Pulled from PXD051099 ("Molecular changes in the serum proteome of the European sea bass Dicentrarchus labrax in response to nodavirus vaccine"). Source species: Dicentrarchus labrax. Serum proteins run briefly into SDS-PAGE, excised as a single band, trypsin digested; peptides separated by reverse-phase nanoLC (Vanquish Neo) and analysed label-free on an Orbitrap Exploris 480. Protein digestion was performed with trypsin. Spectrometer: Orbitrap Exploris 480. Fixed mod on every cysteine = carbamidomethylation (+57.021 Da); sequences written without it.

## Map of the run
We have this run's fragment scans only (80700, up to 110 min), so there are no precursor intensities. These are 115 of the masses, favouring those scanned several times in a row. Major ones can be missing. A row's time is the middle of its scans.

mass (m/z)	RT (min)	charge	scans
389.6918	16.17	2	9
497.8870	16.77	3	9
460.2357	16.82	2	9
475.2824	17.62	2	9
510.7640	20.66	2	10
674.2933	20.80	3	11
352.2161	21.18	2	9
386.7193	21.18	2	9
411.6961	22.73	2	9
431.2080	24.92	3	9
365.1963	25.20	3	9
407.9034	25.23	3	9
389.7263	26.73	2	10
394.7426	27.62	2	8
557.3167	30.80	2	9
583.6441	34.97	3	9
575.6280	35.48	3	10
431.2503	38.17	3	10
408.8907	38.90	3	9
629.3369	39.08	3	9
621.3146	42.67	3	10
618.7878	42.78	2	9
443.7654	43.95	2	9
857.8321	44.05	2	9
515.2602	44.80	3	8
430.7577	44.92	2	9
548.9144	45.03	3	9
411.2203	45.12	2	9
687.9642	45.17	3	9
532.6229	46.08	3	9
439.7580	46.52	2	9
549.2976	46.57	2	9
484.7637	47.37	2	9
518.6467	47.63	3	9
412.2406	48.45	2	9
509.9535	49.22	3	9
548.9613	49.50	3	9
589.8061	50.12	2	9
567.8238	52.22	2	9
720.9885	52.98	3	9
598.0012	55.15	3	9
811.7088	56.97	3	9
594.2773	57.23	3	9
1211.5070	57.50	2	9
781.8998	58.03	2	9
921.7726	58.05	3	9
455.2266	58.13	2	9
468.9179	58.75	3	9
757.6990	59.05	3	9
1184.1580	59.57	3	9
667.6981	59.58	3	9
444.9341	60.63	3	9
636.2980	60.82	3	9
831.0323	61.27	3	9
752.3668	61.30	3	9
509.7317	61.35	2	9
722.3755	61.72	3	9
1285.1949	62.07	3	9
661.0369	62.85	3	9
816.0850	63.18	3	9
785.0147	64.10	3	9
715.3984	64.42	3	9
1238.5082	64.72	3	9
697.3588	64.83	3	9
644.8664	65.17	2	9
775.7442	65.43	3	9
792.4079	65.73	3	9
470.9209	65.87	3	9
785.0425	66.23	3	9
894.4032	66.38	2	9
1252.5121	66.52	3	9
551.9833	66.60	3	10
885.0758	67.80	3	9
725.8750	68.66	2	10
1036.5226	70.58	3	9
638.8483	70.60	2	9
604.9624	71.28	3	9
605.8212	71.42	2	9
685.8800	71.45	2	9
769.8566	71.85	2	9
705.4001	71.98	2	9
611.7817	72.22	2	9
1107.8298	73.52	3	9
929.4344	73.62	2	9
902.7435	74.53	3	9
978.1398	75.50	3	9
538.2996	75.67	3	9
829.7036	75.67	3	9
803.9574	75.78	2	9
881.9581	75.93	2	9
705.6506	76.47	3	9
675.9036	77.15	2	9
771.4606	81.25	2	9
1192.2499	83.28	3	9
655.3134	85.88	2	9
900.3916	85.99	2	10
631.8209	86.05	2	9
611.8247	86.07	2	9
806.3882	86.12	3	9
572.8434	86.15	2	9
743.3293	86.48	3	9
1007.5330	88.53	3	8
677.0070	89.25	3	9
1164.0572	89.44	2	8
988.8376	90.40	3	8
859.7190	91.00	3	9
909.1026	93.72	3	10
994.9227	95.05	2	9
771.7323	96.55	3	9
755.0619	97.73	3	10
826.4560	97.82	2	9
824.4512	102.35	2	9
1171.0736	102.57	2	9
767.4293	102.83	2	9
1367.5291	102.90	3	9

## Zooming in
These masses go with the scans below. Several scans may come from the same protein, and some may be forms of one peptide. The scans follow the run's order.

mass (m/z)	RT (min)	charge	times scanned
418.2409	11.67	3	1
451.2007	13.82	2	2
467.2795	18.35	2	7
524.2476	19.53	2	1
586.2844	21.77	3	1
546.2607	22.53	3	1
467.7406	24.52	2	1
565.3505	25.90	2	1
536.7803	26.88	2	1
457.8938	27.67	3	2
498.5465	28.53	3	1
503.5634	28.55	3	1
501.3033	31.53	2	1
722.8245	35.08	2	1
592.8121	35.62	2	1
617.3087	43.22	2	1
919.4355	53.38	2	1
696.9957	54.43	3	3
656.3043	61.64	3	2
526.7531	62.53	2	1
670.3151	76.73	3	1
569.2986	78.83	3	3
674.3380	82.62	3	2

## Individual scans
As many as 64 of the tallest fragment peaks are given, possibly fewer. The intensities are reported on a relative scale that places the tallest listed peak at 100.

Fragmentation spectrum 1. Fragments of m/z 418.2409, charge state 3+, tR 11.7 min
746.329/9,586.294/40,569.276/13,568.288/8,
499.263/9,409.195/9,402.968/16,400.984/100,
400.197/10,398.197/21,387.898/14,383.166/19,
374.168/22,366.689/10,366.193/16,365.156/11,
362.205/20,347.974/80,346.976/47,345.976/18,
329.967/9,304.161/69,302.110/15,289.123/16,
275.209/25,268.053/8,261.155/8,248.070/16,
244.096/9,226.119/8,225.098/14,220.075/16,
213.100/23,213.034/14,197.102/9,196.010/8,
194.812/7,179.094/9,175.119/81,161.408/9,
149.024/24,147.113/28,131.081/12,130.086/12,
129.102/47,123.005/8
Interpretation: no confident match

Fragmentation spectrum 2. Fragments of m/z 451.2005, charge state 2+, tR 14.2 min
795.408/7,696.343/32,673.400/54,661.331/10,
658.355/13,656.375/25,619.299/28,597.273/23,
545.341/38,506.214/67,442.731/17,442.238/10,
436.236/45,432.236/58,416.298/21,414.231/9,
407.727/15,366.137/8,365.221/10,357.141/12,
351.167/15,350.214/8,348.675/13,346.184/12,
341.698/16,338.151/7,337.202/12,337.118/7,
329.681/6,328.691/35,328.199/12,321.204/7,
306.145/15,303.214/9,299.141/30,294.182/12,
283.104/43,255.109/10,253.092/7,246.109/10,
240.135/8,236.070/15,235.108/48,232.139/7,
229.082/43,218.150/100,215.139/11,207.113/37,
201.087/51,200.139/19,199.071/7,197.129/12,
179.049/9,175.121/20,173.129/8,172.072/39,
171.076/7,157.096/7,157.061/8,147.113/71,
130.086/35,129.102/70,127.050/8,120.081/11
Interpretation: not identified

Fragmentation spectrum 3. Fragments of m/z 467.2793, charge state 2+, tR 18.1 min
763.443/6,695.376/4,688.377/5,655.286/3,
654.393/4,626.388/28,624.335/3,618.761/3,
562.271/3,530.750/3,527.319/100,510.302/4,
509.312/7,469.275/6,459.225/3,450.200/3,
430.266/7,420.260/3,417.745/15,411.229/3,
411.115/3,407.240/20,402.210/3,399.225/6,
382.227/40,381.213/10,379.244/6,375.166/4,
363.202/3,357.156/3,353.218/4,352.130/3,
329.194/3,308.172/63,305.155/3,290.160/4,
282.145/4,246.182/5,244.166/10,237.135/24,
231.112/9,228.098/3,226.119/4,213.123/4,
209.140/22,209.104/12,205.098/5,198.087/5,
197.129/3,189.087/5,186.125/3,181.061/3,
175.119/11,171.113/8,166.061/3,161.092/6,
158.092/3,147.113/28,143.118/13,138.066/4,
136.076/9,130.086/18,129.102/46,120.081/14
Interpretation: VHGLPPVSK [0.90] or VHGLPPSVK [0.10]
The order of two neighbouring residues is in doubt.
Peaks accounted for, taking the likeliest candidate:
- y1-H2O, 129.10
- y1-NH3, 130.09
- y1, 147.11
- a2, 209.14
- b2, 237.14
- internal HGL, 308.17
- a4, 379.24
- internal PPVS, 381.21
- b4, 407.24
- y8++, 417.75
- y4, 430.27
- y5-H2O, 509.31
- y5, 527.32

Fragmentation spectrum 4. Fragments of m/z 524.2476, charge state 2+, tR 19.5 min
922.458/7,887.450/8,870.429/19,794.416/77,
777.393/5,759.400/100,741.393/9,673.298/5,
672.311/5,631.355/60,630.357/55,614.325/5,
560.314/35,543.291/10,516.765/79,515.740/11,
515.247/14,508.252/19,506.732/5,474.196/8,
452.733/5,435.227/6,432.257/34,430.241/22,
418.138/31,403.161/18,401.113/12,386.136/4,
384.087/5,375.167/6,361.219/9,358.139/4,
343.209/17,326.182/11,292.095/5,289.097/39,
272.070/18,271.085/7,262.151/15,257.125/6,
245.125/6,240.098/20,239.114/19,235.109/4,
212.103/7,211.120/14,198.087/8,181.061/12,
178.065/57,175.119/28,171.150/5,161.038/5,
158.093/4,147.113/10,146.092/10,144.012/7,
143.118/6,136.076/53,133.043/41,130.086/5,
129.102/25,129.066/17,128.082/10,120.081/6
Interpretation: CQELSSPAR [0.99]
Peaks accounted for:
- a1, 133.04
- y1-NH3, 158.09
- y1, 175.12
- b2-H2O, 271.09
- b2-NH3, 272.07
- b2, 289.10
- y3-NH3, 326.18
- y3, 343.21
- b3-NH3, 401.11
- b3, 418.14
- y4, 430.24
- y8-H2O++, 435.23
- precursor-H2O++, 515.25
- precursor-NH3++, 515.74
- y6, 630.36
- y7-H2O, 741.39
- y7, 759.40
- y8-NH3, 870.43
- y8, 887.45

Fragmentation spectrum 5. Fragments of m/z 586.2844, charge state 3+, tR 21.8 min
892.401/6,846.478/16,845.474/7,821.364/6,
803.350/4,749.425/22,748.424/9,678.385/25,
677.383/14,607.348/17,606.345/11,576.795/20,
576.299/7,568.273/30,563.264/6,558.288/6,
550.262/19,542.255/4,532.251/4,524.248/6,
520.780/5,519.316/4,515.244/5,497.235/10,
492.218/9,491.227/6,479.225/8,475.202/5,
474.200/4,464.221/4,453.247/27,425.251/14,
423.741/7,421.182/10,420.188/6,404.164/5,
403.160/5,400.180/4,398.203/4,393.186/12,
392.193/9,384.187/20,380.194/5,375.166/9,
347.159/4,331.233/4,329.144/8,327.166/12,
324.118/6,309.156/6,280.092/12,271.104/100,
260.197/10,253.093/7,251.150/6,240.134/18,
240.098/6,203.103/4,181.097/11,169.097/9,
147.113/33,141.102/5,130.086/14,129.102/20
Interpretation: no reliable match

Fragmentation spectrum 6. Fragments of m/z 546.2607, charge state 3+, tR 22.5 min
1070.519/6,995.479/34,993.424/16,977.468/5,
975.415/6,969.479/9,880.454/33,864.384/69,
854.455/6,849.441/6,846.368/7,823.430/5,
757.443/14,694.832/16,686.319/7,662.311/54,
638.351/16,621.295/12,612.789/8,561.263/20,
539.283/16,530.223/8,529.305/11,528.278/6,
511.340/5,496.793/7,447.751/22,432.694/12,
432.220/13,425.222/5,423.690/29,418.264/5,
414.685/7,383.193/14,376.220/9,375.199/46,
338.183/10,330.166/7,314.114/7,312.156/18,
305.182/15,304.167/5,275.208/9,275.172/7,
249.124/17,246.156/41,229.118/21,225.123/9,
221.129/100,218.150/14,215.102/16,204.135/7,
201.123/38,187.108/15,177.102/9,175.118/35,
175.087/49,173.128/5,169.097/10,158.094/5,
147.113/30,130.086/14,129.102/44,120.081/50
Interpretation: TFFGNTDNNDHVKK [0.99]
Peaks accounted for:
- imm. F, 120.08
- y1-H2O, 129.10
- y1-NH3, 130.09
- y1, 147.11
- a2, 221.13
- b2, 249.12
- y2, 275.21
- y4, 511.34
- y11-NH3++, 612.79
- y11++, 621.30
- y12-NH3++, 686.32
- y12++, 694.83
- y7, 854.46
- y8, 969.48
- b9-H2O, 993.42
- y9, 1070.52

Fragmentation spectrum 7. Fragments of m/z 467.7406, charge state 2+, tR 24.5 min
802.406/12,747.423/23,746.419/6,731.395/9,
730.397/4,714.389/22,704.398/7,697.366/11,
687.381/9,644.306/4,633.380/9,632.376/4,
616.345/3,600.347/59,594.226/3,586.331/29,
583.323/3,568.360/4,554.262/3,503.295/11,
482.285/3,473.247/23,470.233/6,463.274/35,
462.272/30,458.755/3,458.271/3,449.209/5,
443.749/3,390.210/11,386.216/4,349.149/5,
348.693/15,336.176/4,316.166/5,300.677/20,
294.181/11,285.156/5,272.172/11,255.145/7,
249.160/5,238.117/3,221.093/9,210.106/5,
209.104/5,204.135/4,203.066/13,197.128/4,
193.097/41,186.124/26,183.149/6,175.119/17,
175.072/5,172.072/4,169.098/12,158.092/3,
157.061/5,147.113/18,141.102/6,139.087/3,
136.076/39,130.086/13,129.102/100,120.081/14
Interpretation: GYQLSNPR [0.99]
Peaks accounted for:
- imm. Y, 136.08
- y1-NH3, 158.09
- y1, 175.12
- a2, 193.10
- b2, 221.09
- y2-NH3, 255.15
- y2, 272.17
- y5-NH3++, 285.16
- y6-H2O++, 348.69
- b3, 349.15
- y3, 386.22
- y4, 473.25
- y5, 586.33
- y6-NH3, 697.37
- y6, 714.39

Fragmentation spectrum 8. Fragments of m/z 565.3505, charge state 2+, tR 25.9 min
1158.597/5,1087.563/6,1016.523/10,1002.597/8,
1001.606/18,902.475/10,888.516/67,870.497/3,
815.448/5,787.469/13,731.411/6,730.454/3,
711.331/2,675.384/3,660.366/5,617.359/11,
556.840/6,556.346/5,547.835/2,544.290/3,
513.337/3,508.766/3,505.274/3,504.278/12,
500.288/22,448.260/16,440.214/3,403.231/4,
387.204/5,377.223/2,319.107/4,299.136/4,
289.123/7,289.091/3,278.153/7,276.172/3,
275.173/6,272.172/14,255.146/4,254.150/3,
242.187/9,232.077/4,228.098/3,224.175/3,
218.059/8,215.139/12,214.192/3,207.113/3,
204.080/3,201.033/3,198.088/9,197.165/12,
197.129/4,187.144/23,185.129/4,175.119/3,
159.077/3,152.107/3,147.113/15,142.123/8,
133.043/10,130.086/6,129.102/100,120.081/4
Interpretation: KITGIITQGAK [0.99]
Peaks accounted for:
- y1-H2O, 129.10
- y1-NH3, 130.09
- y1, 147.11
- a2, 214.19
- b2-H2O, 224.18
- b2, 242.19
- y3, 275.17
- y4, 403.23
- y5, 504.28
- b5, 513.34
- precursor-H2O++, 556.35
- precursor-NH3++, 556.84
- y6, 617.36
- y7, 730.45
- y8, 787.47
- y9, 888.52
- y10, 1001.61

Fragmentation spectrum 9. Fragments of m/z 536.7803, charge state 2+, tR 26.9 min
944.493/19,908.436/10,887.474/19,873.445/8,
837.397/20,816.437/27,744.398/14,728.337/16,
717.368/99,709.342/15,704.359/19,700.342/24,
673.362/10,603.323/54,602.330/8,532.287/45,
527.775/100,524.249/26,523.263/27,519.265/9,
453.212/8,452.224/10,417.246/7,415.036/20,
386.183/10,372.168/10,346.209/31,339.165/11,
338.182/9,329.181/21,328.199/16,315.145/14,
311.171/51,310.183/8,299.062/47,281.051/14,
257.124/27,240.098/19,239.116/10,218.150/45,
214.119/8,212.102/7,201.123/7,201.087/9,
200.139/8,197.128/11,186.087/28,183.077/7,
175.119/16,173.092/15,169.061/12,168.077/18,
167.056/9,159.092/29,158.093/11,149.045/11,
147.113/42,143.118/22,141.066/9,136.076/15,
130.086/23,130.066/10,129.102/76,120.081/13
Interpretation: QGAVNAWQAK [0.99]
Peaks accounted for:
- y1-H2O, 129.10
- y1-NH3, 130.09
- y1, 147.11
- a2, 158.09
- imm. W, 159.09
- b2-H2O, 168.08
- b2-NH3, 169.06
- b2, 186.09
- y2-H2O, 200.14
- y2-NH3, 201.12
- internal VN, 214.12
- y2, 218.15
- b3-H2O, 239.12
- b3-NH3, 240.10
- b3, 257.12
- internal WQ, 315.15
- y3-H2O, 328.20
- y3-NH3, 329.18
- b4-H2O, 338.18
- b4-NH3, 339.17
- y3, 346.21
- internal NAW, 372.17
- internal AWQ, 386.18
- b5-H2O, 452.22
- b5-NH3, 453.21
- b6-H2O, 523.26
- b6-NH3, 524.25
- precursor-H2O++, 527.78
- y4, 532.29
- y5, 603.32
- y6-NH3, 700.34
- b7-H2O, 709.34
- y6, 717.37
- y7, 816.44
- b8-H2O, 837.40
- y8, 887.47
- b9-H2O, 908.44
- y9, 944.49

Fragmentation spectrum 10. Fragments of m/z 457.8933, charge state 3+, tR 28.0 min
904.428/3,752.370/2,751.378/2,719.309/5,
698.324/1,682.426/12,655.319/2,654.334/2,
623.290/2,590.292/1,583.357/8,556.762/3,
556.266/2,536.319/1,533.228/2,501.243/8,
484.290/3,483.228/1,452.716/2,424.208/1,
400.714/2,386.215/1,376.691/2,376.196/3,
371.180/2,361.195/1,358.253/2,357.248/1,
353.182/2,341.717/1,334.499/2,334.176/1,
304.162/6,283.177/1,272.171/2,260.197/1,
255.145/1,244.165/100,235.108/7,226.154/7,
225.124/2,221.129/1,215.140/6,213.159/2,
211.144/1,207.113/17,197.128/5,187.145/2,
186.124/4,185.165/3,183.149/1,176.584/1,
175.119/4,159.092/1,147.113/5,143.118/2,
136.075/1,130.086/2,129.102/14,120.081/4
Interpretation: ELQPGKWNDER [0.99]
Peaks accounted for:
- imm. W, 159.09
- y1, 175.12
- a2, 215.14
- b2-H2O, 225.12
- y2, 304.16
- y8+++, 334.50
- b3-H2O, 353.18
- y6++, 424.21
- y7++, 452.72
- y8++, 501.24
- y4, 533.23
- y9-H2O++, 556.27
- y9-NH3++, 556.76
- y5, 719.31
- y7, 904.43
Another precursor seems to contribute: SFVVSHLK/2 at m/z 458.77, with y1 147.11, b2 235.11, y2 260.20, b3 334.18, y4 484.29, y5 583.36, y6 682.43

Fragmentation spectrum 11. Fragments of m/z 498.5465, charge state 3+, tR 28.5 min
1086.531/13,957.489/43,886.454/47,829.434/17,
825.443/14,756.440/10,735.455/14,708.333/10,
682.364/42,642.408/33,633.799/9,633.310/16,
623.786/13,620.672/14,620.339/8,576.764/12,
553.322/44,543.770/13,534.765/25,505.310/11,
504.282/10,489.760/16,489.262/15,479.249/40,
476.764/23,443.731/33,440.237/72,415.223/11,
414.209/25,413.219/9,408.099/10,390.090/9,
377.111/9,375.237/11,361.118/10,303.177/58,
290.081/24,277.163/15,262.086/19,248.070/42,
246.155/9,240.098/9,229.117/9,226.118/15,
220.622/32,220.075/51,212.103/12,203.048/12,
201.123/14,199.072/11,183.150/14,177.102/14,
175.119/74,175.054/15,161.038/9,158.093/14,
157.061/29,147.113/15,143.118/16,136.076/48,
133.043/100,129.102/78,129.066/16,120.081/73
Interpretation: CSCEAGFELHGAR [0.99]
Peaks accounted for:
- imm. F, 120.08
- internal AG, 129.07
- a1, 133.04
- y1-NH3, 158.09
- y1, 175.12
- a2, 220.08
- y4++, 220.62
- y2, 246.16
- b2, 248.07
- internal CE-CO, 262.09
- y5++, 277.16
- internal CE, 290.08
- y3, 303.18
- internal CEA, 361.12
- internal SCE, 377.11
- b3-H2O, 390.09
- b3, 408.10
- y7++, 415.22
- y4, 440.24
- y8++, 443.73
- y9++, 479.25
- y10-H2O++, 534.77
- y10++, 543.77
- y5, 553.32
- y11++, 623.79
- y6, 682.36
- y7, 829.43
- y8, 886.45
- y9, 957.49
- y10, 1086.53

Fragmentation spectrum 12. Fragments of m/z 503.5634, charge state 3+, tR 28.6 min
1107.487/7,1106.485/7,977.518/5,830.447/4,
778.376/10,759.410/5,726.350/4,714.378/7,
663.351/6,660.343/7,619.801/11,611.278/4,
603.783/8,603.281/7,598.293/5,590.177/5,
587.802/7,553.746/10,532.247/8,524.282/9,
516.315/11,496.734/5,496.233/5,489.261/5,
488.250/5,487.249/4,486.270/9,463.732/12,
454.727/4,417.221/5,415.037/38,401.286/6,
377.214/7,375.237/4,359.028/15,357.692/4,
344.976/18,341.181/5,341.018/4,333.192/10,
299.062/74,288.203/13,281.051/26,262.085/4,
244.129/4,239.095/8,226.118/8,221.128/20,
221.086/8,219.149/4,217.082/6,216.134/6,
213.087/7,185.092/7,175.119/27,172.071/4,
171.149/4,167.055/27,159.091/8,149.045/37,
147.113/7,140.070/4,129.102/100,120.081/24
Interpretation: TFFGNTDNNDHVK [0.60] or none of these [0.40]
Peaks accounted for:
- imm. F, 120.08
- y1-H2O, 129.10
- y1, 147.11
- a2, 221.13
- y6, 726.35

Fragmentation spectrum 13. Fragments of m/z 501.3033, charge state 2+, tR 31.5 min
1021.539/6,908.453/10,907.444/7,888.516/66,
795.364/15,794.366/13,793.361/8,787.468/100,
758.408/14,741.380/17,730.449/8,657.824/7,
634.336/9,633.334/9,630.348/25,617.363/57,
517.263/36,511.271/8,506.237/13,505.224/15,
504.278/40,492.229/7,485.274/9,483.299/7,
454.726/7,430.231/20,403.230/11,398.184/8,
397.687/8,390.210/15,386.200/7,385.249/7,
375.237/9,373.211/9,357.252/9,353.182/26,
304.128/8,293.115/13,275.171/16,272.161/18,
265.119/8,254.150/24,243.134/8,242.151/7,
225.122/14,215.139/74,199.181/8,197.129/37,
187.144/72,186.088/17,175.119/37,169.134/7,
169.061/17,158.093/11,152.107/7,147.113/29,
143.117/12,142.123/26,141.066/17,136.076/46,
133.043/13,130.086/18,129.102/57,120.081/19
Relative to scan 8, this peptide measures about 128.09 Da lighter. The peaks in common include scan 8's y1, y3, y4, y5, y6, y7, y8 and y9. Moved by the same mass: scan 8's b5 to 385.25 (b4 here).
Interpretation: ITGIITQGAK [0.99]
Peaks accounted for:
- y1-H2O, 129.10
- y1-NH3, 130.09
- y1, 147.11
- internal QG-CO, 158.09
- internal QG, 186.09
- a2, 187.14
- b2-H2O, 197.13
- b2, 215.14
- b3-H2O, 254.15
- b3, 272.16
- y3, 275.17
- a4, 357.25
- b4, 385.25
- y4-NH3, 386.20
- y4, 403.23
- y5, 504.28
- y6, 617.36
- y7, 730.45
- y8, 787.47
- y9, 888.52
Another precursor seems to contribute: ELQLSGPEK/2 at m/z 500.77, with b2 243.13, y3 373.21, y4 430.23, y5 517.26, y6 630.35, y7 758.41

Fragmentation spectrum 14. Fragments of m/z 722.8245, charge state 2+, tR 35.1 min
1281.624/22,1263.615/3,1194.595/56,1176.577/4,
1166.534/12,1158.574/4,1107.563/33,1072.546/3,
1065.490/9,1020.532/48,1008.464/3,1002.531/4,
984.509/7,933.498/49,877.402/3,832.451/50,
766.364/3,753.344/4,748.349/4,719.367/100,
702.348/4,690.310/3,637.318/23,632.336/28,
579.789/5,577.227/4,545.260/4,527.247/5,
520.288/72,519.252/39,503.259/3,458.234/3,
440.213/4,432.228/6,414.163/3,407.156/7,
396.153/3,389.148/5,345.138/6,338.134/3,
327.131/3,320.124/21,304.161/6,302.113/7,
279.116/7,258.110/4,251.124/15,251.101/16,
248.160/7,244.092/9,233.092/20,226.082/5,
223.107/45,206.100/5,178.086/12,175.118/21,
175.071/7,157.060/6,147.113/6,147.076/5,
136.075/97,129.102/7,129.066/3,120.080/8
Interpretation: MFTGNQEPYETK [0.99]
Peaks accounted for:
- imm. F, 120.08
- y1-H2O, 129.10
- imm. Y, 136.08
- y1, 147.11
- y2, 248.16
- a2, 251.12
- b2, 279.12
- y5, 637.32
- y6-H2O, 748.35
- y6, 766.36
- y7-NH3, 877.40
- y8, 1008.46
- y9, 1065.49
- y10, 1166.53
Another precursor seems to contribute: YSSSSTLSLSQER/2 at m/z 722.85, with y1 175.12, b2 251.10, y2 304.16, b3 338.13, y4 519.25, y5 632.34, y6 719.37, y7 832.45, y8 933.50, y9 1020.53, y10 1107.56, y11 1194.60, y12 1281.62

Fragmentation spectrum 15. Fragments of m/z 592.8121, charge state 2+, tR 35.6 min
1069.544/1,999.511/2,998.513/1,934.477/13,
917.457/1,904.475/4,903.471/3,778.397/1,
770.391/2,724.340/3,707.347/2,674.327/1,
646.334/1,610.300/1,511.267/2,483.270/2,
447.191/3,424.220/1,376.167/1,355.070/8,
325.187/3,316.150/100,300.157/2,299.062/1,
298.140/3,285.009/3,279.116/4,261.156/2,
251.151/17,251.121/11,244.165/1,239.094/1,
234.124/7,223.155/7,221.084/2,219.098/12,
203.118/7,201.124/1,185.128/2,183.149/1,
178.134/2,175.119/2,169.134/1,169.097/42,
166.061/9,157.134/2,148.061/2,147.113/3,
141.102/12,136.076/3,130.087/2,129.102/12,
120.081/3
Interpretation: LHPINWYNK [0.99]
Peaks accounted for:
- y1-H2O, 129.10
- y1-NH3, 130.09
- imm. Y, 136.08
- y1, 147.11
- a2, 223.16
- b2, 251.15
- y2, 261.16
- y3, 424.22
- y4, 610.30
- y5, 724.34
- y7-NH3, 917.46
- y7, 934.48

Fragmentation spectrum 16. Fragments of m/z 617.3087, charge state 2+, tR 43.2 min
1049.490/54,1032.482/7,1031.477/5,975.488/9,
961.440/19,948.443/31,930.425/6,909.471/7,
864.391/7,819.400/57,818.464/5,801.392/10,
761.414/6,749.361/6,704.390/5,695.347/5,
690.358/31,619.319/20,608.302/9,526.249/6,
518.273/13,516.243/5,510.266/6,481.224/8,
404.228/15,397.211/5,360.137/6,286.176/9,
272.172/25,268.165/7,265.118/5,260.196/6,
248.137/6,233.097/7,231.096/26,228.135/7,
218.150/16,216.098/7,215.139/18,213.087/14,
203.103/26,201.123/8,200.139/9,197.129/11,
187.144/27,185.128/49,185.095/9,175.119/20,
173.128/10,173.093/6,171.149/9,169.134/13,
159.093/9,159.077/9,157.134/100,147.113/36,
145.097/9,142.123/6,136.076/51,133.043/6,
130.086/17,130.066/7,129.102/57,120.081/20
Interpretation: ALTEEATNWAK [0.99]
Peaks accounted for:
- y1-H2O, 129.10
- y1-NH3, 130.09
- internal AT-CO, 145.10
- y1, 147.11
- a2, 157.13
- imm. W, 159.09
- internal AT, 173.09
- b2, 185.13
- internal LT-CO, 187.14
- internal LT-H2O, 197.13
- y2-H2O, 200.14
- y2-NH3, 201.12
- internal TE-CO, 203.10
- internal TE-H2O, 213.09
- internal LT, 215.14
- internal TN, 216.10
- y2, 218.15
- internal TE, 231.10
- b3-H2O, 268.17
- b3, 286.18
- internal TEE, 360.14
- b4-H2O, 397.21
- y3, 404.23
- y9-H2O++, 516.24
- y4, 518.27
- b5-H2O, 526.25
- precursor-H2O++, 608.30
- y5, 619.32
- y6, 690.36
- y7-H2O, 801.39
- y7, 819.40
- y8-H2O, 930.43
- y8, 948.44
- y9-H2O, 1031.48
- y9-H2O iso1, 1032.48
- y9, 1049.49

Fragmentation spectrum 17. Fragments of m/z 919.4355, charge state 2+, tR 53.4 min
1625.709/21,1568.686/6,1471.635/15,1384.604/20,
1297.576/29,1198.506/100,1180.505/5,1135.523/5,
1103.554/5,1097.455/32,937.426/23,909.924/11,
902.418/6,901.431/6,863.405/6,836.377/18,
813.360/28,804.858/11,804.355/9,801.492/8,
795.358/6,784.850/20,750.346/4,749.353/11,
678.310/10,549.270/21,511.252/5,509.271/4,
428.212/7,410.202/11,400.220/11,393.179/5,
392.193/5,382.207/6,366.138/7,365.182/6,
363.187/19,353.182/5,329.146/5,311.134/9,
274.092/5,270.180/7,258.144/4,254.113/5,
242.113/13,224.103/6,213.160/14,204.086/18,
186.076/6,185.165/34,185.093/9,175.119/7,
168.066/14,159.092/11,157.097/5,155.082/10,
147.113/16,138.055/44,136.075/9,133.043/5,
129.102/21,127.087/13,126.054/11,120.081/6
Interpretation: LVGPSSVTCTSAEWSEK [0.99]
Peaks accounted for:
- internal GP-CO, 127.09
- y1-H2O, 129.10
- imm. C(cam), 133.04
- y1, 147.11
- internal GP, 155.08
- internal VG, 157.10
- imm. W, 159.09
- internal PS, 185.09
- a2, 185.17
- b2, 213.16
- internal GPS-H2O, 224.10
- internal GPS, 242.11
- y2-H2O, 258.14
- b3, 270.18
- internal GPSS, 329.15
- y3, 363.19
- y4, 549.27
- y5, 678.31
- y6, 749.35
- y14++, 784.85
- y15-H2O++, 804.36
- y15-H2O++ iso1, 804.86
- y15++, 813.36
- y7, 836.38
- y8, 937.43
- y9, 1097.46
- y10-H2O, 1180.51
- y10, 1198.51
- y11, 1297.58
- y12, 1384.60
- y13, 1471.64
- y14, 1568.69
- y15, 1625.71

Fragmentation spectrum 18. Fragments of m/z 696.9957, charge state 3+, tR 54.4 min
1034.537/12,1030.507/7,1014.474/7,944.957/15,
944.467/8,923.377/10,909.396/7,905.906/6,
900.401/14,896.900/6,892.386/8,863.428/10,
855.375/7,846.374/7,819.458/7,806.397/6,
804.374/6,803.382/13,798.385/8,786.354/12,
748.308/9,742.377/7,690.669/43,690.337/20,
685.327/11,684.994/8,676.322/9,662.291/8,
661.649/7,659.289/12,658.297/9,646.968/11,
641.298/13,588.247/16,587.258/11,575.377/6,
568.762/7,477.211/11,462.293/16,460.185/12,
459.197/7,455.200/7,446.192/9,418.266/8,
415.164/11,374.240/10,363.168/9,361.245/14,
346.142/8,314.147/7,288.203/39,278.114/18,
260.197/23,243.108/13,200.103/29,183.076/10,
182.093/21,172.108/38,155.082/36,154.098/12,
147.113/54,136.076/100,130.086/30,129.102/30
Interpretation: no reliable match

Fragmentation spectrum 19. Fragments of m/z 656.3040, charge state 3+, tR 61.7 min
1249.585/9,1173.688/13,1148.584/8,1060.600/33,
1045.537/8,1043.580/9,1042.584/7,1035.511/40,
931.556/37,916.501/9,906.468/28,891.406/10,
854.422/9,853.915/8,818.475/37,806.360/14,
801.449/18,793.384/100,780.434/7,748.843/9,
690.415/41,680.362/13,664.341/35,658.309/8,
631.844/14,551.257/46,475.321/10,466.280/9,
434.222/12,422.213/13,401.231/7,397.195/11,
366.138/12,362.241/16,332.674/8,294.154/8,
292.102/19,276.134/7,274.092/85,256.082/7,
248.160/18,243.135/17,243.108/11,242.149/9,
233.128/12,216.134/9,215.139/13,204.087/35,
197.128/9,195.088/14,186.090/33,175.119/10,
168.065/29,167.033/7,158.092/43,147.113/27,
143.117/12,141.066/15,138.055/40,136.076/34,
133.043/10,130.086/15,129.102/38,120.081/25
Interpretation: NAGLDSCGFEHVFVGETK [0.99]
Peaks accounted for:
- imm. F, 120.08
- y1-H2O, 129.10
- y1-NH3, 130.09
- imm. C(cam), 133.04
- y1, 147.11
- a2, 158.09
- b2, 186.09
- b3, 243.11
- y2, 248.16
- y4, 434.22
- y6, 680.36
- y13++, 748.84
- y14++, 806.36
- y16++, 891.41
- y8, 916.50
- y9, 1045.54
Another precursor seems to contribute: HGVQELEIELQSQLSKK/3 at m/z 656.02, with b2 195.09, b3 294.15, y3 362.24, b4 422.21, y4 475.32, b5 551.26, b6 664.34, y6 690.42, b7 793.38, y7 818.48, b8 906.47, y8 931.56, b9 1035.51, y9 1060.60, y10 1173.69

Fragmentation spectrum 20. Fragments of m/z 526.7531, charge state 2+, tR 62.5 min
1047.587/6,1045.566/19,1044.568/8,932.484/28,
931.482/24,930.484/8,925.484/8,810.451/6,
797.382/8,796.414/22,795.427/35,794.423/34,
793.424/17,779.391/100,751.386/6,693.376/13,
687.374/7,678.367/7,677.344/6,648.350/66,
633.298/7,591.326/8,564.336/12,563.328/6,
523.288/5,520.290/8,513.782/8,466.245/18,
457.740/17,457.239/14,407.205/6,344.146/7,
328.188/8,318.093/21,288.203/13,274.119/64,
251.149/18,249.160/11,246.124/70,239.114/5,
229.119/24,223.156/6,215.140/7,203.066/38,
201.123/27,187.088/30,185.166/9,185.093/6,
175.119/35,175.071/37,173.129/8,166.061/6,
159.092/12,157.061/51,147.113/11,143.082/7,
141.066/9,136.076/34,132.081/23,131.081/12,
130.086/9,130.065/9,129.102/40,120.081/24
Interpretation: SWMGAITMR [0.99]
Peaks accounted for:
- imm. W, 159.09
- y1, 175.12
- a2, 246.12
- b2, 274.12
- y3, 407.21
- y4, 520.29
- y5, 591.33
- y6, 648.35
- y7, 779.39

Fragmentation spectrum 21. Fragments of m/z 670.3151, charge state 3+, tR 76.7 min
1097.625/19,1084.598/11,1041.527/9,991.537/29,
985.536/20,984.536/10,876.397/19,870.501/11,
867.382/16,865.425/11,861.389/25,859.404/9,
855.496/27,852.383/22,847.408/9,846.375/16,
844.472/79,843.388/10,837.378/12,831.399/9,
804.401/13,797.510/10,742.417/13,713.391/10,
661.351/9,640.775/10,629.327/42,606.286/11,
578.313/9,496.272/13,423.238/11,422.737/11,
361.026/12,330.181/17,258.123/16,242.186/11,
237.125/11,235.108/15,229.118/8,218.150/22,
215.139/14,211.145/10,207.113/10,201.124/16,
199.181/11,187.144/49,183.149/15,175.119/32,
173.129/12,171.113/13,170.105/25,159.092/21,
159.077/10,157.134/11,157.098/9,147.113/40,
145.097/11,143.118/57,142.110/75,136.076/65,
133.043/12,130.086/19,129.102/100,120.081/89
Interpretation: no reliable match

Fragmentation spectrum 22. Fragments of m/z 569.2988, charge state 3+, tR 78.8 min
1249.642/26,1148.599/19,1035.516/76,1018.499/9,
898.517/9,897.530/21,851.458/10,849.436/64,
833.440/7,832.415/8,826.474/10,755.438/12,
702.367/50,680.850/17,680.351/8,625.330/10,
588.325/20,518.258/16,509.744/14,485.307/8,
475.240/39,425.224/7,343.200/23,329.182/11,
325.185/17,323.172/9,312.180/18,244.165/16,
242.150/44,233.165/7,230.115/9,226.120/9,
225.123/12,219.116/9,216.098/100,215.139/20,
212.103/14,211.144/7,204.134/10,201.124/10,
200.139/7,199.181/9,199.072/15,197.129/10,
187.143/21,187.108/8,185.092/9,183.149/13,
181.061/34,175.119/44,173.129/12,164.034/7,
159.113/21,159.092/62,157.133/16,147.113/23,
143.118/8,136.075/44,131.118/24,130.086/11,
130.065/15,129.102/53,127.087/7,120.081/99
Interpretation: SQLQTIWFNLYHR [0.99]
Peaks accounted for:
- imm. F, 120.08
- imm. Y, 136.08
- imm. W, 159.09
- y1, 175.12
- internal TI-CO, 187.14
- internal TI-H2O, 197.13
- b2-NH3, 199.07
- internal QT-H2O, 212.10
- internal TI, 215.14
- b2, 216.10
- internal QT, 230.12
- internal QL, 242.15
- y2, 312.18
- internal LQT-H2O, 325.19
- b3, 329.18
- internal LQT, 343.20
- y6++, 425.22
- y3, 475.24
- y7-NH3++, 509.74
- y7++, 518.26
- y4, 588.33
- y9++, 625.33
- y10-H2O++, 680.35
- y5, 702.37
- y6-NH3, 832.42
- y6, 849.44
- y7, 1035.52
- y8, 1148.60
- y9, 1249.64

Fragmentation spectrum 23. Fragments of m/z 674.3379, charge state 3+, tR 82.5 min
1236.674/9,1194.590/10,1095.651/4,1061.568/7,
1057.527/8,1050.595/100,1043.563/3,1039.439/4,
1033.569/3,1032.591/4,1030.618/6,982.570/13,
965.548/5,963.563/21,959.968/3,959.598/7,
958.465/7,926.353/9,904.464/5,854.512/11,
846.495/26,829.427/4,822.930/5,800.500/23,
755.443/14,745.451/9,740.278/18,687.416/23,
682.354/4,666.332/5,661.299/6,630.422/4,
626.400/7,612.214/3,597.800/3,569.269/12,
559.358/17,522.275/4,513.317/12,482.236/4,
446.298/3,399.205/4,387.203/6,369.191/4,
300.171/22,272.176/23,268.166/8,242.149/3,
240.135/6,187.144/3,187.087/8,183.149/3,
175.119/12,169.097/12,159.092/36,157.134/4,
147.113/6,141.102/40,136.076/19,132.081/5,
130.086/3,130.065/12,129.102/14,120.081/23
Interpretation: HNDMNQWLQVELPQIR [0.99]
Peaks accounted for:
- imm. W, 159.09
- y1, 175.12
- y4, 513.32
- b5, 612.21
- y5, 626.40
- b6, 740.28
- y6, 755.44
- y7, 854.51
- b7, 926.35
- y8-NH3, 965.55
- y8, 982.57
- b8, 1039.44
- y9, 1095.65
Another precursor seems to contribute: EKVKETFQAITDALSLVK/3 at m/z 674.05, with y1 147.11, y4 446.30, y6 630.42, y7 745.45, y8 846.50, y10 1030.62, b9 1061.57

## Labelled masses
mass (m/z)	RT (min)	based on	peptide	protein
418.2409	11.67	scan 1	unknown	-
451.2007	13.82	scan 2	unknown	-
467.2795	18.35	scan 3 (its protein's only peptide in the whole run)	VHGLPPVSK	ccdc80l2 (rests on one peptide)
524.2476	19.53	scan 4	CQELSSPAR	sele
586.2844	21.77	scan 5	unknown	-
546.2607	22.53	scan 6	TFFGNTDNNDHVKK	ferroxidase (A0A8C4P120)
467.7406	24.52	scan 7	GYQLSNPR	sele
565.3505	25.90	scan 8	KITGIITQGAK	ferroxidase (A0A8C4P120)
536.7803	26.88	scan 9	QGAVNAWQAK	ferroxidase (A0A8C4P120)
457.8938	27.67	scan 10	ELQPGKWNDER	sele
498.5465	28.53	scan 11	CSCEAGFELHGAR	sele
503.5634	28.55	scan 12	TFFGNTDNNDHVK (uncertain)	ferroxidase (A0A8C4P120), if the peptide is right
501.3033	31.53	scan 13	ITGIITQGAK	ferroxidase (A0A8C4P120)
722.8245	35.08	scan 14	MFTGNQEPYETK	ferroxidase (A0A8C4P120)
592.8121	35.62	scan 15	LHPINWYNK	ferroxidase (A0A8C4P120)
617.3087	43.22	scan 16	ALTEEATNWAK	sele
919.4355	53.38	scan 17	LVGPSSVTCTSAEWSEK	sele
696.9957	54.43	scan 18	unknown	-
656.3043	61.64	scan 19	NAGLDSCGFEHVFVGETK	endouc
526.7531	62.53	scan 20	SWMGAITMR	ferroxidase (A0A8C4P120)
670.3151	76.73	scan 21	unknown	-
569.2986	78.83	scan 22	SQLQTIWFNLYHR	endouc
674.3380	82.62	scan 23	HNDMNQWLQVELPQIR	ferroxidase (A0A8C4P120)

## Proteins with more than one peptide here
- Scans 4, 7, 10, 11, 16 and 17: 6 peptides of Selectin E (sele, A0A8P4KNF1). These scans cover residues 117-127, 153-163, 249-256, 278-286, 379-395 and 432-444 of its 654 residues.
- Scans 6, 8, 9, 13, 14, 15, 20 and 23: 8 peptides of ferroxidase (f5, A0A8C4P120). These scans cover residues 1780-1791, 1806-1814, 1869-1905, 1940-1953 and 1970-1978 of its 1987 residues. Scan 12 may belong here too.
- Scans 19 and 22: 2 peptides of Uridylate-specific endoribonuclease (endouc, A0A8C4IG25). These scans cover residues 218-230 and 233-250 of its 344 residues.